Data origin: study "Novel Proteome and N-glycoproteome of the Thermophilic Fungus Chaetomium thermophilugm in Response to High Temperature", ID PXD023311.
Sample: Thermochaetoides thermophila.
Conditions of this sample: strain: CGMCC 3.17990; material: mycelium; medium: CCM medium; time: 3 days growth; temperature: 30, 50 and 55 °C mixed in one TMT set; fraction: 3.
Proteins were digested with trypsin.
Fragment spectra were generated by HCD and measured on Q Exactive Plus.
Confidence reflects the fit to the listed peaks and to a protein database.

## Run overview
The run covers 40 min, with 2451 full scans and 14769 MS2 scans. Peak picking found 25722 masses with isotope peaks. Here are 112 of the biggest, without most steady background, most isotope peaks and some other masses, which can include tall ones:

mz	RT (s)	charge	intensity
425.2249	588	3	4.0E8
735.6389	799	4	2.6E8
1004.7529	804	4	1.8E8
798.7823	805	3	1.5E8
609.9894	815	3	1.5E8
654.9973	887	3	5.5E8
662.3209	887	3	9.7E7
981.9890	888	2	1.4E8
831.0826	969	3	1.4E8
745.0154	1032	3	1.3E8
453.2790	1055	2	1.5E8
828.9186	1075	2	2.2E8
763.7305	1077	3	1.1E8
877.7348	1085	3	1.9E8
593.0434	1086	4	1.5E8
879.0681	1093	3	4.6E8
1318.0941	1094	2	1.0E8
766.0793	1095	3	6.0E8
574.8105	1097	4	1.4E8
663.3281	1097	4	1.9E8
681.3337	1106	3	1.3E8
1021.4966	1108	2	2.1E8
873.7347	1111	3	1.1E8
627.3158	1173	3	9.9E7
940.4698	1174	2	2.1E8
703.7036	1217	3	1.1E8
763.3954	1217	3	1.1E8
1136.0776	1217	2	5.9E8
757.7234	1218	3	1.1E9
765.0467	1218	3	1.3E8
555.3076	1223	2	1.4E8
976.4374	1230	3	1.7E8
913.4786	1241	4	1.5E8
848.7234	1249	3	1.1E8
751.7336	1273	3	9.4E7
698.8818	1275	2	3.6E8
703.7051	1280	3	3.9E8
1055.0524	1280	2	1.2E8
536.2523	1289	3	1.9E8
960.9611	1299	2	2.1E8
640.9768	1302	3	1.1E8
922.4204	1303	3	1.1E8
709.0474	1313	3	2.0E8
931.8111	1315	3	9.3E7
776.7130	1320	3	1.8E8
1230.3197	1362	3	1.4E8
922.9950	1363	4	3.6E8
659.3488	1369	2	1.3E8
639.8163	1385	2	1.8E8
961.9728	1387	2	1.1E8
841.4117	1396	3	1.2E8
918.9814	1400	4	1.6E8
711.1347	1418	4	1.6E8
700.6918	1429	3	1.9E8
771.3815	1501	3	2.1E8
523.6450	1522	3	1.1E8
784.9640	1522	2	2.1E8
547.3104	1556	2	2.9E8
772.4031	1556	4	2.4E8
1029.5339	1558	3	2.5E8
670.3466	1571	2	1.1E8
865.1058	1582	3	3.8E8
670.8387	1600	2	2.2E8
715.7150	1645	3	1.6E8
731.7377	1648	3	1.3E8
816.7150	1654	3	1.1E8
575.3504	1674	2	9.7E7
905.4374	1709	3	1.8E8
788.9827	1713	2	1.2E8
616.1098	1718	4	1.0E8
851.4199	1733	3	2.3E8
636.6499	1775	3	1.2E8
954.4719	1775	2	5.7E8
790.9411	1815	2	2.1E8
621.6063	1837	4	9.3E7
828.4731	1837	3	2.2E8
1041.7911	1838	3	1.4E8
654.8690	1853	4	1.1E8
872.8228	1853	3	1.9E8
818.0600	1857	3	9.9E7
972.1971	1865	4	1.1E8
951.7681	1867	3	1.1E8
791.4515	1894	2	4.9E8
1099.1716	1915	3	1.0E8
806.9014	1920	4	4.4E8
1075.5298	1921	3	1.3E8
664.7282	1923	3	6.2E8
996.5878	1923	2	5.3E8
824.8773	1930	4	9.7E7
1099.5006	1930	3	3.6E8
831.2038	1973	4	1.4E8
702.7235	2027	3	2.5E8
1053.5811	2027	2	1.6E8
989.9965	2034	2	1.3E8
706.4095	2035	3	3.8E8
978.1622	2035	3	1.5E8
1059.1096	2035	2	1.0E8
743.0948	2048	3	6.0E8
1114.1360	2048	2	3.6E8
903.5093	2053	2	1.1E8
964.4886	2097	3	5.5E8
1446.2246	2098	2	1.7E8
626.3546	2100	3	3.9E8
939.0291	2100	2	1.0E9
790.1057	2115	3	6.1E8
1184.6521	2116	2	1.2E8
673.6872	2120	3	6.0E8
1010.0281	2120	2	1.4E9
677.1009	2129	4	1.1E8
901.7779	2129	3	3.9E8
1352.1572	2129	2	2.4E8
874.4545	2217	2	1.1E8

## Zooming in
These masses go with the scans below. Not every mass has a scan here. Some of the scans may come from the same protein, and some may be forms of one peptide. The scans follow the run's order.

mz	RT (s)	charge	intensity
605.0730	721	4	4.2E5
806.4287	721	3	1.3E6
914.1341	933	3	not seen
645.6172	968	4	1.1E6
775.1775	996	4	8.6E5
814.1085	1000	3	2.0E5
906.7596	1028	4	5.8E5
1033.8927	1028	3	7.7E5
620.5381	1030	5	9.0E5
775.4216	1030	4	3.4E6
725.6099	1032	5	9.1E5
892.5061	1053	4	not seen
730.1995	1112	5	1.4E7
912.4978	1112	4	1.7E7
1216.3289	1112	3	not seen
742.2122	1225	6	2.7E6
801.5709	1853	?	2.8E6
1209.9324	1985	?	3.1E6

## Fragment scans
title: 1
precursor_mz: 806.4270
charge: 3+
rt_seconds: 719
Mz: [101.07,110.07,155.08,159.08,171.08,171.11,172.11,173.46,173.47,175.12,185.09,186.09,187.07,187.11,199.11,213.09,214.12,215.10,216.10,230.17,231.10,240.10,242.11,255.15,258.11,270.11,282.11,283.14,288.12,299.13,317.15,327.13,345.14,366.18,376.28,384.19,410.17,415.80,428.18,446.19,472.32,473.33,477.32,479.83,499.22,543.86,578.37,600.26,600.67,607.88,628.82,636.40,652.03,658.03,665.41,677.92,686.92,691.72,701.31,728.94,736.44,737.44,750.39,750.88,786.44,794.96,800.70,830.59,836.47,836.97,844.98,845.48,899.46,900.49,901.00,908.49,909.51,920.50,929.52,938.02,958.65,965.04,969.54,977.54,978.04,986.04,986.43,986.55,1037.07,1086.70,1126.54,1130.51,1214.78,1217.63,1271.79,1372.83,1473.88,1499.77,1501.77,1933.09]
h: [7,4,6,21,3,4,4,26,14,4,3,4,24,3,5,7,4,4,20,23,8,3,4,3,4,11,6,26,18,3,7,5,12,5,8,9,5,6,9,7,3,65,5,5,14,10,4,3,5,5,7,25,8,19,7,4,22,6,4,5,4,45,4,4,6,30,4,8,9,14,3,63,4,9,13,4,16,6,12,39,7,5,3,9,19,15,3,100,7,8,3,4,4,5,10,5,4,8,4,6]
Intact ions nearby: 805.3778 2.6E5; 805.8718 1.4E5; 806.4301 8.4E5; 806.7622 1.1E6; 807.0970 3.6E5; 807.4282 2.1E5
ID: SAGETPGQTDTTGQQQK[TMT6plex]PK[TMT6plex] (confidence 0.99)
From: Early meiotic induction protein 1 (CTHT_0007440, G0RYP7, Chaetomium thermophilum)
Assigned peaks: 101.07 [Q immonium] | 155.08 [int(PG)] | 159.08 [b2] | 171.11 [int(TP-CO)] | 186.09 [int(GQ)] | 187.07 [int(GE)] | 199.11 [int(TP)] | 213.09 [int(ET-H2O)] | 216.10 [b3] | 230.17 [cleaved tag] | 231.10 [int(ET)] | 240.10 [int(AGE-H2O)] | 258.11 [int(AGE)] | 270.11 [int(GET-H2O)] | 283.14 [int(PGQ)] | 288.12 [int(GET)] | 317.15 [a4] | 327.13 [b4-H2O] | 345.14 [b4] | 376.28 [y1] | 384.19 [int(TPGQ)] | 415.80 [y3++] | 428.18 [b5-H2O] | 446.19 [b5] | 473.33 [y2] | 479.83 [y4++] | 499.22 [int(PGQTD)] | 543.86 [y5++] | 600.26 [b7] | 607.88 [y6++] | 636.40 [y7++] | 677.92 [y8-H2O++] | 686.92 [y8++] | 728.94 [y9-NH3++] | 737.44 [y9++] | 786.44 [y10-NH3++] | 794.96 [y10++] | 830.59 [y3] | 836.47 [y11-H2O++] | 836.97 [y11-NH3++] | 845.48 [y11++] | 901.00 [y12-NH3++] | 909.51 [y12++] | 938.02 [y13++] | 958.65 [y4] | 977.54 [y14-H2O++] | 978.04 [y14-NH3++] | 986.55 [y14++] | 1037.07 [y15++] | 1086.70 [y5] | 1271.79 [y7] | 1372.83 [y8] | 1473.88 [y9]

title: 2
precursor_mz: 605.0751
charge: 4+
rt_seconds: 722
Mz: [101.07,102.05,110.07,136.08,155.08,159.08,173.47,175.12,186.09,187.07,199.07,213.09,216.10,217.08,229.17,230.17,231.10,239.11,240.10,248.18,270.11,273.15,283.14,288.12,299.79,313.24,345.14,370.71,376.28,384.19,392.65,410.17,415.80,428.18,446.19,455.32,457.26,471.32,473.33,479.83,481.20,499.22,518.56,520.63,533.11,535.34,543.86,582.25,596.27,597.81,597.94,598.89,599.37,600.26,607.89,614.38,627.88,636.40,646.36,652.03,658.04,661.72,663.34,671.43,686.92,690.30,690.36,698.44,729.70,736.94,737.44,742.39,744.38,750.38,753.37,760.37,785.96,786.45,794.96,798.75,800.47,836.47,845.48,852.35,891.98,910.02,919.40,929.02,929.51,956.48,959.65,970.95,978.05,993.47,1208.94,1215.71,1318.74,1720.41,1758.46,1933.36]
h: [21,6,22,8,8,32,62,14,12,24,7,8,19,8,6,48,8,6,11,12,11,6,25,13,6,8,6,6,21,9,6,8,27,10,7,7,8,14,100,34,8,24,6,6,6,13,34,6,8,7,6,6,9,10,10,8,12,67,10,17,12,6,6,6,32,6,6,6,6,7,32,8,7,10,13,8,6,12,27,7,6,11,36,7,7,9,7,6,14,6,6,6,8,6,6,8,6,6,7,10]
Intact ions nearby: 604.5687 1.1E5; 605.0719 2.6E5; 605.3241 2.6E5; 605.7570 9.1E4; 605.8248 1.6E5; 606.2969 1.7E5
Same neutral mass as scan 1, at another charge and at about the same time. The peaks in common include that scan's y4++, y5++, y6++, y7++, y8++, y9++, y10++ and y11++.
ID: SAGETPGQTDTTGQQQK[TMT6plex]PK[TMT6plex] (confidence 0.99)
From: Early meiotic induction protein 1 (CTHT_0007440, G0RYP7, Chaetomium thermophilum)
Assigned peaks: 101.07 [Q immonium] | 102.05 [E immonium] | 155.08 [int(PG)] | 159.08 [b2] | 186.09 [int(GQ)] | 187.07 [int(GE)] | 199.07 [int(TD-H2O)] | 213.09 [int(ET-H2O)] | 216.10 [b3] | 217.08 [int(TD)] | 230.17 [cleaved tag] | 231.10 [int(ET)] | 270.11 [int(GET-H2O)] | 283.14 [int(PGQ)] | 288.12 [int(GET)] | 345.14 [b4] | 376.28 [y1] | 384.19 [int(TPGQ)] | 415.80 [y3++] | 428.18 [b5-H2O] | 446.19 [b5] | 455.32 [y2-H2O] | 471.32 [y4-NH3++] | 473.33 [y2] | 479.83 [y4++] | 499.22 [int(PGQTD)] | 535.34 [y5-NH3++] | 543.86 [y5++] | 582.25 [b7-H2O] | 599.37 [y6-NH3++] | 600.26 [b7] | 607.89 [y6++] | 614.38 [int(QQK[TMT6plex])] | 627.88 [y7-NH3++] | 636.40 [y7++] | 658.04 [y14+++] | 686.92 [y8++] | 737.44 [y9++] | 786.45 [y10-NH3++] | 794.96 [y10++] | 836.47 [y11-H2O++] | 845.48 [y11++] | 929.02 [y13-H2O++] | 929.51 [y13-NH3++]

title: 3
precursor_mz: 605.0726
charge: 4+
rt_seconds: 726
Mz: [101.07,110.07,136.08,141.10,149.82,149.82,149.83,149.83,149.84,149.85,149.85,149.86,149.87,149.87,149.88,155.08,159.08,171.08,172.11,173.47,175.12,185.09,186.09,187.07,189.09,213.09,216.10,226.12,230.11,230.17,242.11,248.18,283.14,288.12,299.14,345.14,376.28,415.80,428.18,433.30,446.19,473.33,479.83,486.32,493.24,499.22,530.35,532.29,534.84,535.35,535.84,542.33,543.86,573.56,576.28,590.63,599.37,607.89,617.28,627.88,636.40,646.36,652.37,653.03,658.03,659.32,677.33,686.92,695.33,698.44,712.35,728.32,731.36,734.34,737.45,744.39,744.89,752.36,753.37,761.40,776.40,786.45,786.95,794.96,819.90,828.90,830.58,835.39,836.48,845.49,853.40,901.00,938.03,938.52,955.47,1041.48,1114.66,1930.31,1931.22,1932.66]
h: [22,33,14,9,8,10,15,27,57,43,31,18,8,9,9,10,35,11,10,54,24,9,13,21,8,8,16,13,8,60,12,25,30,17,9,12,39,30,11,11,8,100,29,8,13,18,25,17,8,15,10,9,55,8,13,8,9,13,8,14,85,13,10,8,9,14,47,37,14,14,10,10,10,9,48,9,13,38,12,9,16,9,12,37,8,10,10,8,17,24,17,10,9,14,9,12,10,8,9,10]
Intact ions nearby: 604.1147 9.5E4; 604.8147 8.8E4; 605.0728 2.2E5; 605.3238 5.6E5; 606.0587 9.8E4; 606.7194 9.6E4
The same neutral mass as scan 1, at another charge and at about the same time. Recurring here: scan 1's y4++, y5++, y6++, y7++, y8++, y9++, y10++ and y13++.
ID: SAGETPGQTDTTGQQQK[TMT6plex]PK[TMT6plex] (confidence 0.99)
From: Early meiotic induction protein 1 (CTHT_0007440, G0RYP7, Chaetomium thermophilum)
Assigned peaks: 101.07 [Q immonium] | 159.08 [b2] | 216.10 [b3] | 230.17 [cleaved tag] | 283.14 [int(PGQ)] | 288.12 [int(GET)] | 345.14 [b4] | 376.28 [y1] | 415.80 [y3++] | 428.18 [b5-H2O] | 446.19 [b5] | 473.33 [y2] | 479.83 [y4++] | 499.22 [int(PGQTD)] | 535.35 [y5-NH3++] | 543.86 [y5++] | 599.37 [y6-NH3++] | 607.89 [y6++] | 627.88 [y7-NH3++] | 636.40 [y7++] | 658.03 [y14+++] | 686.92 [y8++] | 728.32 [b8] | 737.45 [y9++] | 786.45 [y10-NH3++] | 786.95 [y10-NH3++ isotope] | 794.96 [y10++] | 830.58 [y3] | 836.48 [y11-H2O++] | 901.00 [y12-NH3++] | 938.03 [y13++] | 938.52 [y13++ isotope]

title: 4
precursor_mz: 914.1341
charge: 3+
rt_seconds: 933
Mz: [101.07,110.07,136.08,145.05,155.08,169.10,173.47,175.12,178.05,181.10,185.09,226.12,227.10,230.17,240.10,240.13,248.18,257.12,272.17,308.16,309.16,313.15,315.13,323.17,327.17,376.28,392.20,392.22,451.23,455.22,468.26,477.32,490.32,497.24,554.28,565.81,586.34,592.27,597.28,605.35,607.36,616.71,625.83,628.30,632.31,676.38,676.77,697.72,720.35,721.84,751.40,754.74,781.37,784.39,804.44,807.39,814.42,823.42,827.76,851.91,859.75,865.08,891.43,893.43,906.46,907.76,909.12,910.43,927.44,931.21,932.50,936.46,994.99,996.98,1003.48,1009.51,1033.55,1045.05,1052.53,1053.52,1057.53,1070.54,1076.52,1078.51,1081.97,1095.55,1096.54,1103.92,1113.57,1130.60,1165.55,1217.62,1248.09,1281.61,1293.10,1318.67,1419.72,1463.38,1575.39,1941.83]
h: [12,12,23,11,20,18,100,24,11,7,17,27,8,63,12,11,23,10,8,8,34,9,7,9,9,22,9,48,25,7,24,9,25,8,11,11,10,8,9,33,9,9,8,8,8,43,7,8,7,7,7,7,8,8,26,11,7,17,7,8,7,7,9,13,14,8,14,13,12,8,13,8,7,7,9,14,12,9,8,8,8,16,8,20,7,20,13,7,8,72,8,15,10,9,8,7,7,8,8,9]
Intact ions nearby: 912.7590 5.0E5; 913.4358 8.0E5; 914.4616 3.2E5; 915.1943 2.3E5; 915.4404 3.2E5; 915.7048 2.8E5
ID: [TMT6plex]-PAAPSTSSPAPGATTSPTQQADNK[TMT6plex] (confidence 0.90)
From: Uncharacterized protein (CTHT_0001800, G0RZ59, Chaetomium thermophilum)
Assigned peaks: 101.07 [Q immonium] | 226.12 [int(APG)] | 230.17 [cleaved tag] | 240.13 [int(AAP)] | 309.16 [int(PTQ-H2O)] | 315.13 [int(QAD)] | 323.17 [int(PAPG)] | 327.17 [int(PTQ)] | 376.28 [y1] | 455.22 [int(PTQQ)] | 490.32 [y2] | 565.81 [y8++] | 605.35 [y3] | 676.38 [y4] | 804.44 [y5] | 814.42 [y14-NH3++] | 932.50 [y6] | 1033.55 [y7] | 1113.57 [y8-NH3] | 1130.60 [y8] | 1217.62 [y9] | 1318.67 [y10] | 1419.72 [y11]

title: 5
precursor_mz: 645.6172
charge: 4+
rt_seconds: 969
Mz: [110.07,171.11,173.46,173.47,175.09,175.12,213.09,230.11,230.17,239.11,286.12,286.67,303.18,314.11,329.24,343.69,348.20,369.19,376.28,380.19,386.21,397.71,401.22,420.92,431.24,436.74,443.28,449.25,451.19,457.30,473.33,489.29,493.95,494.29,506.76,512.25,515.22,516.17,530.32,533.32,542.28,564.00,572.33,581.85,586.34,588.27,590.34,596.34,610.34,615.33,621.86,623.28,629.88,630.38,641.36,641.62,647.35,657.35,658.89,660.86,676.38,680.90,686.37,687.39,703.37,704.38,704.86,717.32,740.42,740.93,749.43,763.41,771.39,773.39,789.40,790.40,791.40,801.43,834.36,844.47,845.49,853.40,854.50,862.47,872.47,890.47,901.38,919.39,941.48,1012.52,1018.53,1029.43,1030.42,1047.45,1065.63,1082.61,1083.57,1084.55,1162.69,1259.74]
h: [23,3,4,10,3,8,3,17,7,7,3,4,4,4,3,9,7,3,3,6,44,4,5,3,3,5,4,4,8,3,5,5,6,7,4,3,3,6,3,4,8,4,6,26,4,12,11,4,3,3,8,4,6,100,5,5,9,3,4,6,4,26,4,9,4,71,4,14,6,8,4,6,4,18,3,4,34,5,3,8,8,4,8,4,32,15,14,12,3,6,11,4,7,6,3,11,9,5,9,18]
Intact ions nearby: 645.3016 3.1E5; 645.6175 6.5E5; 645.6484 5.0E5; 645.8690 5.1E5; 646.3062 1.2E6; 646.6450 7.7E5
ID: [TMT6plex]-TSATNPAPLHTPPGPNAPRPK[TMT6plex] (confidence 0.99)
From: Glc8 protein (CTHT_0050510, G0SD23, Chaetomium thermophilum)
Assigned peaks: 110.07 [H immonium] | 230.17 [cleaved tag] | 239.11 [int(HT)] | 348.20 [int(PLH)] | 376.28 [y1] | 380.19 [int(NPAP)] | 449.25 [int(PLHT)] | 473.33 [y2] | 489.29 [b3] | 533.32 [y8++] | 572.33 [b4-H2O] | 581.85 [y9++] | 590.34 [b4] | 610.34 [b10++] | 621.86 [y10-NH3++] | 630.38 [y10++] | 641.36 [p-NH3++++] | 641.62 [p-NH3++++ isotope] | 660.86 [b11++] | 676.38 [a5] | 680.90 [y11++] | 686.37 [b5-H2O] | 704.38 [b5] | 740.42 [y12-H2O++] | 740.93 [y12-H2O++ isotope] | 749.43 [y12++] | 801.43 [b6] | 844.47 [a7] | 845.49 [y14-H2O++] | 854.50 [y14++] | 872.47 [b7] | 1065.63 [y8] | 1082.61 [b9] | 1162.69 [y9] | 1259.74 [y10]

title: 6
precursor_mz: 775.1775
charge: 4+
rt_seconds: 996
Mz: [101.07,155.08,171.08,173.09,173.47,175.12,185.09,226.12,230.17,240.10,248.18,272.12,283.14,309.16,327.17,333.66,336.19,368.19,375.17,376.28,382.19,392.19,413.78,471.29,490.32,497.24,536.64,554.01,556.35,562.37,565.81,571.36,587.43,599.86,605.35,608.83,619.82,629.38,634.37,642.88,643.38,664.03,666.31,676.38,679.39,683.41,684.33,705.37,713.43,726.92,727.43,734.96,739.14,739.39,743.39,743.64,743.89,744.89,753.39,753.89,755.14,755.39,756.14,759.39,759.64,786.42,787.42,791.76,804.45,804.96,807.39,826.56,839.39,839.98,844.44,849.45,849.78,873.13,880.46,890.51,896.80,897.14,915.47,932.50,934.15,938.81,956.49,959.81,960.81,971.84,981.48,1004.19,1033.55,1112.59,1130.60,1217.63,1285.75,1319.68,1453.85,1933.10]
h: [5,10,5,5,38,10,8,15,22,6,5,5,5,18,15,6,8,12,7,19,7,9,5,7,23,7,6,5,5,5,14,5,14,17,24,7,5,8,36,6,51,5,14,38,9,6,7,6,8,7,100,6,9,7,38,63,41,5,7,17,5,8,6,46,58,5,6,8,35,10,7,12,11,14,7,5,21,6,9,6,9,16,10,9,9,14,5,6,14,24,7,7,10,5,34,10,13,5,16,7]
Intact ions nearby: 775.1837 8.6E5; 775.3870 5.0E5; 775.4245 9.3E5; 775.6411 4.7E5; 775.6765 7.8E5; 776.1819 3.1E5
Relative to scan 4, the neutral mass is about 357.30 Da heavier. Shared peaks include that scan's y3, y4, y5, y6, y7, y8, y8++ and y9.
ID: [TMT6plex]-K[TMT6plex]PAAPSTSSPAPGATTSPTQQADNK[TMT6plex] (confidence 0.99)
From: Uncharacterized protein (CTHT_0001800, G0RZ59, Chaetomium thermophilum)
Assigned peaks: 101.07 [Q immonium] | 226.12 [int(APG)] | 230.17 [cleaved tag] | 272.12 [int(SSP)] | 309.16 [int(PTQ-H2O)] | 327.17 [int(PTQ)] | 376.28 [y1] | 413.78 [b4++] | 490.32 [y2] | 556.35 [b7++] | 565.81 [y8++] | 587.43 [b1] | 599.86 [b8++] | 605.35 [y3] | 634.37 [b9-H2O++] | 643.38 [b9++] | 676.38 [y4] | 727.43 [b11++] | 786.42 [y5-H2O] | 787.42 [y5-NH3] | 804.45 [y5] | 826.56 [b4] | 839.98 [b14++] | 890.51 [b15++] | 915.47 [y6-NH3] | 932.50 [y6] | 1033.55 [y7] | 1112.59 [y8-H2O] | 1130.60 [y8] | 1217.63 [y9] | 1285.75 [b9] | 1453.85 [b11]

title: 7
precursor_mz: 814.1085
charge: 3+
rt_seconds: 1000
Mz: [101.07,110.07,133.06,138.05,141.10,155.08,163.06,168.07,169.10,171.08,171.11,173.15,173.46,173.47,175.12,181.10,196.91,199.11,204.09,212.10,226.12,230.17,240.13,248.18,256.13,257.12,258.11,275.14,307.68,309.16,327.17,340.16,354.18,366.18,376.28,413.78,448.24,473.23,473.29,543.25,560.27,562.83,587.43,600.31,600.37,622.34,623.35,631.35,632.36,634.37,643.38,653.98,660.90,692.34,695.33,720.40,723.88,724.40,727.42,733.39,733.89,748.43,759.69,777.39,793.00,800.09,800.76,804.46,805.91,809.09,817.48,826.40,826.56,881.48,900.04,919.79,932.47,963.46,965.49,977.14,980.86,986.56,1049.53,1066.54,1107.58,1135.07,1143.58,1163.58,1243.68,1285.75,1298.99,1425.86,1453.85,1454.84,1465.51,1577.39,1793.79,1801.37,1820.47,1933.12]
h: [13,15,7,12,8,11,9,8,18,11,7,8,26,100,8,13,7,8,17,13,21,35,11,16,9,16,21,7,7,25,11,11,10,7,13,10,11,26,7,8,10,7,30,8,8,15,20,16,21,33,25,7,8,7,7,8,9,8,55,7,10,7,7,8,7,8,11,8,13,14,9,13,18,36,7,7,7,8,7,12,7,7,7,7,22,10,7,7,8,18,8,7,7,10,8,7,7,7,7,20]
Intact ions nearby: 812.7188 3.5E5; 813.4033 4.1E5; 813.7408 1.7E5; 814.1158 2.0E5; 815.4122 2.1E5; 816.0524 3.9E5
Relative to scan 6, this peptide measures about 657.38 Da lighter. Shared peaks include that scan's b1, b4, b4++, b9, b9++, b11 and b11++. Moved by the same mass: that scan's y8 to 473.23 (y4 here), y9 to 560.27 (y5 here).
ID: [TMT6plex]-K[TMT6plex]PAAPSTSSPAPGATTSPTQQ (confidence 0.90)
From: Uncharacterized protein (CTHT_0001800, G0RZ59, Chaetomium thermophilum)
Assigned peaks: 101.07 [Q immonium] | 226.12 [int(APG)] | 230.17 [cleaved tag] | 240.13 [int(PAA)] | 256.13 [int(APS)] | 257.12 [y2-H2O] | 258.11 [y2-NH3] | 275.14 [y2] | 309.16 [int(PTQ-H2O)] | 327.17 [int(PTQ)] | 413.78 [b4++] | 473.23 [y4] | 560.27 [y5] | 587.43 [b1] | 634.37 [b9-H2O++] | 643.38 [b9++] | 727.42 [b11++] | 804.46 [b13++] | 826.56 [b4] | 1285.75 [b9] | 1425.86 [a11] | 1453.85 [b11] | 1454.84 [b11 isotope]

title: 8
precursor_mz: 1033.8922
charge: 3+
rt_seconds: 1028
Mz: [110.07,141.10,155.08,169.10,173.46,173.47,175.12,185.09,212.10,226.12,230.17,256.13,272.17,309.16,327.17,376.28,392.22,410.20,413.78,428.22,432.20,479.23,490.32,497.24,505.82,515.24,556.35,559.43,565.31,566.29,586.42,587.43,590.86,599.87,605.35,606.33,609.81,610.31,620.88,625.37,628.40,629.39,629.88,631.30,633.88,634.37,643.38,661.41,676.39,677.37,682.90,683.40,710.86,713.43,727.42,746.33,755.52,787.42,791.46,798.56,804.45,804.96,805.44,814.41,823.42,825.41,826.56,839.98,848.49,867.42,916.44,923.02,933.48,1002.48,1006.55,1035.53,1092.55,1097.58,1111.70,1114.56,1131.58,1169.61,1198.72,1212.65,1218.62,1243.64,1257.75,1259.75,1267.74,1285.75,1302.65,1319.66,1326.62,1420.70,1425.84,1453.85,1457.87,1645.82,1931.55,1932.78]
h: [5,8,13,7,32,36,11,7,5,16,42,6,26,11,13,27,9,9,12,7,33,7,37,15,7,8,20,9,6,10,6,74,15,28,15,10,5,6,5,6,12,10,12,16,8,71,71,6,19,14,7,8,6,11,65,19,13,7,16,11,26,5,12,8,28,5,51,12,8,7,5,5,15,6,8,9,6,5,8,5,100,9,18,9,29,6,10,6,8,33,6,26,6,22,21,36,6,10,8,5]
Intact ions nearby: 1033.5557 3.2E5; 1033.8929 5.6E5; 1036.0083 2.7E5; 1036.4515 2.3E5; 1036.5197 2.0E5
ID: [TMT6plex]-K[TMT6plex]PAAPSTSSPAPGATTSPTQQ[Deamidated]ADNK[TMT6plex] with an M+1 precursor (confidence 0.70); [TMT6plex]-K[TMT6plex]PAAPSTSSPAPGATTSPTQ[Deamidated]QADNK[TMT6plex] with an M+1 precursor (confidence 0.20)
From: Uncharacterized protein (CTHT_0001800, G0RZ59, Chaetomium thermophilum)
Assigned peaks (first sequence): 141.10 [int(PA-CO)] | 155.08 [int(PG)] | 169.10 [int(PA)] | 185.09 [int(PS)] | 226.12 [int(APG)] | 230.17 [cleaved tag] | 256.13 [int(APS)] | 309.16 [int(PTQ-H2O)] | 327.17 [int(PTQ)] | 376.28 [y1] | 413.78 [b4++] | 428.22 [int(PGATT)] | 490.32 [y2] | 505.82 [b6++] | 515.24 [int(PGATTS)] | 556.35 [b7++] | 559.43 [a1] | 566.29 [y8++] | 587.43 [b1] | 590.86 [b8-H2O++] | 599.87 [b8++] | 605.35 [y3] | 609.81 [y9++] | 610.31 [y9++ isotope] | 634.37 [b9-H2O++] | 643.38 [b9++] | 676.39 [y4] | 682.90 [b10-H2O++] | 683.40 [b10-H2O++ isotope] | 710.86 [y11++] | 727.42 [b11++] | 755.52 [b3] | 787.42 [y5-H2O] | 798.56 [a4] | 814.41 [y14-H2O++] | 823.42 [y14++] | 826.56 [b4] | 839.98 [b14++] | 933.48 [y6] | 1111.70 [b7] | 1114.56 [y8-NH3] | 1131.58 [y8] | 1198.72 [b8] | 1218.62 [y9] | 1257.75 [a9] | 1267.74 [b9-H2O] | 1285.75 [b9] | 1302.65 [y10-NH3] | 1319.66 [y10] | 1420.70 [y11] | 1425.84 [a11] | 1453.85 [b11] | 1645.82 [y14]

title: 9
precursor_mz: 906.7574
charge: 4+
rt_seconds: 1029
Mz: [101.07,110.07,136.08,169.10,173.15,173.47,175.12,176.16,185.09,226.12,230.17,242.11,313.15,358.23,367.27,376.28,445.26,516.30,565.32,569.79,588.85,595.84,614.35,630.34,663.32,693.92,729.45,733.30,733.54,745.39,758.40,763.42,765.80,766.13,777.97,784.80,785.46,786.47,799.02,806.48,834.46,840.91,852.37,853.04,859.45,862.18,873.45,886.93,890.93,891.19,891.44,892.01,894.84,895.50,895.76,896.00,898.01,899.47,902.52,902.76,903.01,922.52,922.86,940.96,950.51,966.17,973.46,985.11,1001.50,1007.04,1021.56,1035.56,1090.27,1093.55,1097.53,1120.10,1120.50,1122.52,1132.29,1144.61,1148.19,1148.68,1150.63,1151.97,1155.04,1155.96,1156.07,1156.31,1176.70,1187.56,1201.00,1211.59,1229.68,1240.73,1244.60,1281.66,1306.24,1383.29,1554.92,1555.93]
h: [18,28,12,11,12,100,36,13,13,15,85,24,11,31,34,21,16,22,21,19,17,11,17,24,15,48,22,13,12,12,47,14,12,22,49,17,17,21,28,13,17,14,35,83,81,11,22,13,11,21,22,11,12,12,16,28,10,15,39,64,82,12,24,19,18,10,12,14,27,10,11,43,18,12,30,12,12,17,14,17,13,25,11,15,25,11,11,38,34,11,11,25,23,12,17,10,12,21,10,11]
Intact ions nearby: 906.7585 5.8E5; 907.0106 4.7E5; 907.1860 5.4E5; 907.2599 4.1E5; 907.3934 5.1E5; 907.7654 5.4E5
ID: unknown

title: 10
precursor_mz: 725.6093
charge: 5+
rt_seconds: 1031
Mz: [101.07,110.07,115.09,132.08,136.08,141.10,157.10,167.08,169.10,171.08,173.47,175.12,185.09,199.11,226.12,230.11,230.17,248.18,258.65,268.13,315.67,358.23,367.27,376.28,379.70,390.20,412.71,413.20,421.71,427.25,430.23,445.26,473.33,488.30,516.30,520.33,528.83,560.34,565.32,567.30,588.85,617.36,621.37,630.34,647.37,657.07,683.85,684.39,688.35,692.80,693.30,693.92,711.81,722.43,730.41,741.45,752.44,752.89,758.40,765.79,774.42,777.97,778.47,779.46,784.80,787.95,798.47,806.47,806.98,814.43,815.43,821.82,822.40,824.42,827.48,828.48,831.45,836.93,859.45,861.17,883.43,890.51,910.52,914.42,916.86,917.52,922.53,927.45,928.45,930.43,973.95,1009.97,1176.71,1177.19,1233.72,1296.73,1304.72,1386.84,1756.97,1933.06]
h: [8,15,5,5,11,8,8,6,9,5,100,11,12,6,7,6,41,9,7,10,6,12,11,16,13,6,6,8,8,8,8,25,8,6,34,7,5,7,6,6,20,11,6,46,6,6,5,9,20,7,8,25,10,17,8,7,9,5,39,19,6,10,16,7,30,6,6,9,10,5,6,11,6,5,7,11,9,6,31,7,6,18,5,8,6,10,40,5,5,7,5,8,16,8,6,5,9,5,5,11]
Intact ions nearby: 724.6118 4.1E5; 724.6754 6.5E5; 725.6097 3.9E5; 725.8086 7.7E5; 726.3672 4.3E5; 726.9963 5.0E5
ID: [TMT6plex]-QSANQTPSTQGPTQK[TMT6plex]PAPIGPSSD[Carbamidomethyl]K[TMT6plex]K[TMT6plex] (confidence 0.50)
From: Uncharacterized protein (CTHT_0001800, G0RZ59, Chaetomium thermophilum), if the peptide is right
Assigned peaks: 101.07 [Q immonium] | 230.17 [cleaved tag] | 358.23 [b1] | 367.27 [y2++] | 376.28 [y1] | 427.25 [b2-H2O] | 445.26 [b2] | 488.30 [a3] | 516.30 [b3] | 588.85 [y6++] | 617.36 [y7++] | 630.34 [b4] | 657.07 [y12+++] | 722.43 [y9++] | 730.41 [a5] | 758.40 [b5] | 765.79 [y15+++] | 784.80 [y16+++] | 827.48 [y17+++] | 831.45 [a6] | 859.45 [b6] | 861.17 [y18+++] | 922.53 [y20+++] | 1176.71 [y6] | 1233.72 [y7]

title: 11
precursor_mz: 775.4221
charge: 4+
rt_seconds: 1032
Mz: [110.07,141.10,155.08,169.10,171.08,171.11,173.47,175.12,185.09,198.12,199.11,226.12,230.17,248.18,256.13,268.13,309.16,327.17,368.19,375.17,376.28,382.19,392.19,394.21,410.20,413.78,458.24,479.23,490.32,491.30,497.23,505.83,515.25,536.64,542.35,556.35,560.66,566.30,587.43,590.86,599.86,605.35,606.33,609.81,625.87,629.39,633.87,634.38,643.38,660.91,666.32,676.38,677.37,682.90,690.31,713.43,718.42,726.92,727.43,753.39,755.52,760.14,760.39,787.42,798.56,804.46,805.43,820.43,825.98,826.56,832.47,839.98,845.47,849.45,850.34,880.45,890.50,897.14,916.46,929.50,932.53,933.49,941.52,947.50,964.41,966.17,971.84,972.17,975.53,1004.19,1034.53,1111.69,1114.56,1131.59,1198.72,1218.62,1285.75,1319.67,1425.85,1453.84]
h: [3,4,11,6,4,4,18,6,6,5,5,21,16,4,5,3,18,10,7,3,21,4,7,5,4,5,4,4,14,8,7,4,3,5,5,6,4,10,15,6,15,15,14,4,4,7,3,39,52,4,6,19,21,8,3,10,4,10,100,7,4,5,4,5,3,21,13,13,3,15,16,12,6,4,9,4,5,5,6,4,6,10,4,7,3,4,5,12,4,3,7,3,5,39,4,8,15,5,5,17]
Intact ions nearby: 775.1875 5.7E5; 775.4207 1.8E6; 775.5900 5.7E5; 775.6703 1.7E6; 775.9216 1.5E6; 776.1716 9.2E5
Against scan 6, the neutral mass is about 0.98 Da heavier. The peaks in common include scan 6's b11, b11++, b14++, b15++, y1, y2, y3 and y4. Shifted by that mass, divided by the ion's charge: scan 6's y5 to 805.43, y6 to 933.49, y7 to 1034.53, y8 to 1131.59, y8++ to 566.30.
ID: [TMT6plex]-K[TMT6plex]PAAPSTSSPAPGATTSPTQQ[Deamidated]ADNK[TMT6plex] (confidence 0.90); [TMT6plex]-K[TMT6plex]PAAPSTSSPAPGATTSPTQQADN[Deamidated]K[TMT6plex] (confidence 0.10)
The peaks do not settle the modification site.
From: Uncharacterized protein (CTHT_0001800, G0RZ59, Chaetomium thermophilum)
Assigned peaks (first sequence): 141.10 [int(PA-CO)] | 155.08 [int(PG)] | 169.10 [int(PA)] | 171.11 [int(PT-CO)] | 185.09 [int(PS)] | 199.11 [int(PT)] | 226.12 [int(APG)] | 230.17 [cleaved tag] | 256.13 [int(APS)] | 309.16 [int(PTQ-H2O)] | 327.17 [int(PTQ)] | 376.28 [y1] | 394.21 [y5-H2O++] | 413.78 [b4++] | 458.24 [y6-H2O++] | 490.32 [y2] | 505.83 [b6++] | 515.25 [int(PGATTS)] | 556.35 [b7++] | 566.30 [y8++] | 587.43 [b1] | 590.86 [b8-H2O++] | 599.86 [b8++] | 605.35 [y3] | 609.81 [y9++] | 634.38 [b9-H2O++] | 643.38 [b9++] | 676.38 [y4] | 682.90 [b10-H2O++] | 718.42 [b11-H2O++] | 727.43 [b11++] | 755.52 [b3] | 787.42 [y5-H2O] | 798.56 [a4] | 804.46 [b13++] | 805.43 [y5] | 826.56 [b4] | 839.98 [b14++] | 890.50 [b15++] | 916.46 [y6-NH3] | 933.49 [y6] | 975.53 [b17-H2O++] | 1034.53 [y7] | 1111.69 [b7] | 1114.56 [y8-NH3] | 1131.59 [y8] | 1198.72 [b8] | 1218.62 [y9] | 1285.75 [b9] | 1319.67 [y10] | 1425.85 [a11] | 1453.84 [b11]

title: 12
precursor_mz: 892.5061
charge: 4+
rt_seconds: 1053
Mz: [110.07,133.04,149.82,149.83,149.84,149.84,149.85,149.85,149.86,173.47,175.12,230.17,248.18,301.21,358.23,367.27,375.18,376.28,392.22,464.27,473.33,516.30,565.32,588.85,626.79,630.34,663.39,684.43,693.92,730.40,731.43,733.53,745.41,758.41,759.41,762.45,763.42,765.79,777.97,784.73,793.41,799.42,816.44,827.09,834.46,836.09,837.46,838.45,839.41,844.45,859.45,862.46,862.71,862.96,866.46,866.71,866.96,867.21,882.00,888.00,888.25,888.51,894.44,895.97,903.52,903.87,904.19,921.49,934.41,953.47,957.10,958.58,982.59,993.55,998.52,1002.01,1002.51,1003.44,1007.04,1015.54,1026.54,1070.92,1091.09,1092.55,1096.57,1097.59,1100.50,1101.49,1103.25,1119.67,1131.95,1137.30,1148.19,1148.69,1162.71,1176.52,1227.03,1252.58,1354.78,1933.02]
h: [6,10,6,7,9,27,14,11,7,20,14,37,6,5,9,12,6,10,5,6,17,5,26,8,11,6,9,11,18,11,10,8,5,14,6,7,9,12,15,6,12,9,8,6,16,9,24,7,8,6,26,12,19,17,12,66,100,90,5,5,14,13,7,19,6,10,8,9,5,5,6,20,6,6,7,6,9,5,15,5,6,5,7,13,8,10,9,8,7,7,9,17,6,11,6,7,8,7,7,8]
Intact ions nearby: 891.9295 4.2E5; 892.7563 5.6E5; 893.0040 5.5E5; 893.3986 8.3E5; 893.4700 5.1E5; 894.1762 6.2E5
ID: [TMT6plex]-QSANQTPSTQGPTQK[TMT6plex]PAPIGPSSDK[TMT6plex]K[TMT6plex] (confidence 0.90)
From: Uncharacterized protein (CTHT_0001800, G0RZ59, Chaetomium thermophilum)
Assigned peaks: 230.17 [cleaved tag] | 358.23 [b1] | 367.27 [y2++] | 376.28 [y1] | 516.30 [b3] | 588.85 [y7++] | 630.34 [b4] | 693.92 [y9++] | 733.53 [y2] | 765.79 [y16+++] | 777.97 [y11++] | 859.45 [b6] | 888.00 [p-H2O++++] | 888.25 [p-NH3++++] | 903.52 [y20+++] | 1007.04 [b15++] | 1091.09 [b17++] | 1148.19 [y16++] | 1148.69 [y16++ isotope] | 1354.78 [y20++]

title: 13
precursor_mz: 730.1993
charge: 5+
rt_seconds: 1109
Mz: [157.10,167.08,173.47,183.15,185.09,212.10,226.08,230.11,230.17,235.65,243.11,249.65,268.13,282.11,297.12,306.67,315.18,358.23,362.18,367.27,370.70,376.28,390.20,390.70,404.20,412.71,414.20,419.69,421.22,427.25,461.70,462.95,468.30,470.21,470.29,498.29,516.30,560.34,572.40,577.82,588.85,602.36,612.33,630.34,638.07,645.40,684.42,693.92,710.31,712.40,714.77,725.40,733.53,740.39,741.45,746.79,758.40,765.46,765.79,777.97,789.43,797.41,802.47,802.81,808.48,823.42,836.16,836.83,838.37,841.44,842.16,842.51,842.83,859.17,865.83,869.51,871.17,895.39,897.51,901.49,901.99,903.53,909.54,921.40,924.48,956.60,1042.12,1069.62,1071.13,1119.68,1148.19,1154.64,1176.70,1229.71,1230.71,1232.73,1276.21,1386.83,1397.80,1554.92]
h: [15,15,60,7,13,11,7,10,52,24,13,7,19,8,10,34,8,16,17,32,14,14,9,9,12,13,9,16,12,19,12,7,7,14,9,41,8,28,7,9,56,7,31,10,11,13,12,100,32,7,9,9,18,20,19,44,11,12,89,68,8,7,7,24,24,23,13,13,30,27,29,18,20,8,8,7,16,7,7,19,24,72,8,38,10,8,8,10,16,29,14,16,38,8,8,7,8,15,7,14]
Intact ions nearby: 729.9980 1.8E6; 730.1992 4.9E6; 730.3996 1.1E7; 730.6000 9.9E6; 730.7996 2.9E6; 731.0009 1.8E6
Compared with scan 12, the neutral mass is about 79.96 Da heavier. Recurring here: scan 12's y2, y2++, y7++, y9++, y11++, y16++, y16+++ and y20+++. Shifted by that mass: scan 12's b4 to 710.31.
ID: [TMT6plex]-QS[Phospho]ANQTPSTQGPTQK[TMT6plex]PAPIGPSSDK[TMT6plex]K[TMT6plex] (confidence 0.98)
From: Uncharacterized protein (CTHT_0001800, G0RZ59, Chaetomium thermophilum)
Assigned peaks: 157.10 [int(PS-CO)] | 167.08 [int(PS-H2O)] | 185.09 [int(PS)] | 212.10 [int(QT-H2O)] | 230.11 [int(QT)] | 230.17 [cleaved tag] | 243.11 [int(NQ)] | 358.23 [b1] | 367.27 [y2++] | 376.28 [y1] | 414.20 [int(QTPS)] | 427.25 [b2-H3PO4] | 462.95 [y9+++] | 468.30 [y4++] | 498.29 [b3-H3PO4] | 560.34 [y6++] | 588.85 [y7++] | 612.33 [b4-H3PO4] | 638.07 [y12+++] | 645.40 [y8++] | 684.42 [int(PTQK[TMT6plex])] | 693.92 [y9++] | 710.31 [b4] | 733.53 [y2] | 740.39 [b5-H3PO4] | 746.79 [y15+++] | 765.79 [y16+++] | 777.97 [y11++] | 808.48 [y17+++] | 838.37 [b5] | 841.44 [b6-H3PO4] | 842.16 [y18+++] | 871.17 [y19+++] | 903.53 [y20+++] | 921.40 [b6-H2O] | 956.60 [y12++] | 1119.68 [y6] | 1148.19 [y16++] | 1176.70 [y7] | 1386.83 [y9] | 1554.92 [y11]

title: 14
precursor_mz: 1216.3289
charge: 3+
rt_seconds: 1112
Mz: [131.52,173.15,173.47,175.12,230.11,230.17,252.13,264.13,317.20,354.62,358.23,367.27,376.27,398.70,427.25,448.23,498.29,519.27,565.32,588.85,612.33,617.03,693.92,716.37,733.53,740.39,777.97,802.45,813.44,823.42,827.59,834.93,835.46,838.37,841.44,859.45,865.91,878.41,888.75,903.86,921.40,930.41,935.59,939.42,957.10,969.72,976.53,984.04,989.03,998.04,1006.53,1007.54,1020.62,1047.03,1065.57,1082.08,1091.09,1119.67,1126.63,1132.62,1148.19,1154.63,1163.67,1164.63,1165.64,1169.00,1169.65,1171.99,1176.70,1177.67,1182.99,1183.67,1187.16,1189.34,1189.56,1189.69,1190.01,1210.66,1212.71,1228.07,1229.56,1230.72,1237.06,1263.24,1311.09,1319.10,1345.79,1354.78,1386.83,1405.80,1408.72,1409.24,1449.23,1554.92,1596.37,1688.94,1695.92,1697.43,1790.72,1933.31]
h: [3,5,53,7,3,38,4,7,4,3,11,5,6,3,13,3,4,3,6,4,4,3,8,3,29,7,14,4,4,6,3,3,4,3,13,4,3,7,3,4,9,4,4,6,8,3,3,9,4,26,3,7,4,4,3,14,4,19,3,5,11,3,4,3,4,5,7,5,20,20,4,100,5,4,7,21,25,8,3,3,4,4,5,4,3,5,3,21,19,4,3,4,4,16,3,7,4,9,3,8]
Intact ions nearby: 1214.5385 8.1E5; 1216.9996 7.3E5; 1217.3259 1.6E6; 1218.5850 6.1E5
The same neutral mass as scan 13, at another charge and at about the same time. Recurring here: scan 13's y6, y7, y7++, y9, y9++, y11, y11++ and y16++.
ID: [TMT6plex]-QS[Phospho]ANQTPSTQGPTQK[TMT6plex]PAPIGPSSDK[TMT6plex]K[TMT6plex] (confidence 0.98)
From: Uncharacterized protein (CTHT_0001800, G0RZ59, Chaetomium thermophilum)
Assigned peaks: 230.11 [int(QT)] | 230.17 [cleaved tag] | 358.23 [b1] | 367.27 [y2++] | 376.27 [y1] | 427.25 [b2-H3PO4] | 498.29 [b3-H3PO4] | 588.85 [y7++] | 612.33 [b4-H3PO4] | 693.92 [y9++] | 733.53 [y2] | 740.39 [b5-H3PO4] | 777.97 [y11++] | 838.37 [b5] | 841.44 [b6-H3PO4] | 921.40 [b6-H2O] | 935.59 [y4] | 939.42 [b6] | 998.04 [b15-H3PO4++] | 1020.62 [y13++] | 1047.03 [b15++] | 1082.08 [b17-H3PO4++] | 1119.67 [y6] | 1148.19 [y16++] | 1176.70 [y7] | 1183.67 [p-H3PO4+++] | 1187.16 [b19-H3PO4++] | 1210.66 [p-NH3+++] | 1354.78 [y20++] | 1386.83 [y9] | 1554.92 [y11]

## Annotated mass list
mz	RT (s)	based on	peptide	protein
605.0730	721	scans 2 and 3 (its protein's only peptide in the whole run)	SAGETPGQTDTTGQQQK[TMT6plex]PK[TMT6plex]	Early meiotic induction protein 1 (G0RYP7) (rests on one peptide)
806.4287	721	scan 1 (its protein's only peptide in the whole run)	SAGETPGQTDTTGQQQK[TMT6plex]PK[TMT6plex]	Early meiotic induction protein 1 (G0RYP7) (rests on one peptide)
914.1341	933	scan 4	[TMT6plex]-PAAPSTSSPAPGATTSPTQQADNK[TMT6plex]	Uncharacterized protein (G0RZ59)
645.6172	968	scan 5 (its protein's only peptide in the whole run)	[TMT6plex]-TSATNPAPLHTPPGPNAPRPK[TMT6plex]	Glc8 protein (G0SD23) (rests on one peptide)
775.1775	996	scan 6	[TMT6plex]-K[TMT6plex]PAAPSTSSPAPGATTSPTQQADNK[TMT6plex]	Uncharacterized protein (G0RZ59)
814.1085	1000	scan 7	[TMT6plex]-K[TMT6plex]PAAPSTSSPAPGATTSPTQQ	Uncharacterized protein (G0RZ59)
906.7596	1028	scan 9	unlabelled	-
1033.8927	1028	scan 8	[TMT6plex]-K[TMT6plex]PAAPSTSSPAPGATTSPTQQ[Deamidated]ADNK[TMT6plex] with an M+1 precursor (uncertain)	Uncharacterized protein (G0RZ59)
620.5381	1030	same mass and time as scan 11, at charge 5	[TMT6plex]-K[TMT6plex]PAAPSTSSPAPGATTSPTQQ[Deamidated]ADNK[TMT6plex] (site uncertain)	Uncharacterized protein (G0RZ59)
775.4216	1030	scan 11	[TMT6plex]-K[TMT6plex]PAAPSTSSPAPGATTSPTQQ[Deamidated]ADNK[TMT6plex] (site uncertain)	Uncharacterized protein (G0RZ59)
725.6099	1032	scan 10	[TMT6plex]-QSANQTPSTQGPTQK[TMT6plex]PAPIGPSSD[Carbamidomethyl]K[TMT6plex]K[TMT6plex] (uncertain)	Uncharacterized protein (G0RZ59), if the peptide is right
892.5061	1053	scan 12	[TMT6plex]-QSANQTPSTQGPTQK[TMT6plex]PAPIGPSSDK[TMT6plex]K[TMT6plex]	Uncharacterized protein (G0RZ59)
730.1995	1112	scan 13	[TMT6plex]-QS[Phospho]ANQTPSTQGPTQK[TMT6plex]PAPIGPSSDK[TMT6plex]K[TMT6plex]	Uncharacterized protein (G0RZ59)
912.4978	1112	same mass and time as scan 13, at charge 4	[TMT6plex]-QS[Phospho]ANQTPSTQGPTQK[TMT6plex]PAPIGPSSDK[TMT6plex]K[TMT6plex]	Uncharacterized protein (G0RZ59)
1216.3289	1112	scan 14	[TMT6plex]-QS[Phospho]ANQTPSTQGPTQK[TMT6plex]PAPIGPSSDK[TMT6plex]K[TMT6plex]	Uncharacterized protein (G0RZ59)
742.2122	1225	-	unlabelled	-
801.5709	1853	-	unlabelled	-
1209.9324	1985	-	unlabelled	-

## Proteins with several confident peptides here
- Scans 4, 6, 7, 8, 11, 12, 13 and 14: 4 peptides of Uncharacterized protein (CTHT_0001800, G0RZ59, Chaetomium thermophilum). These scans cover residues 229-254 and 294-318 of its 588 residues. Scan 10 may belong here too.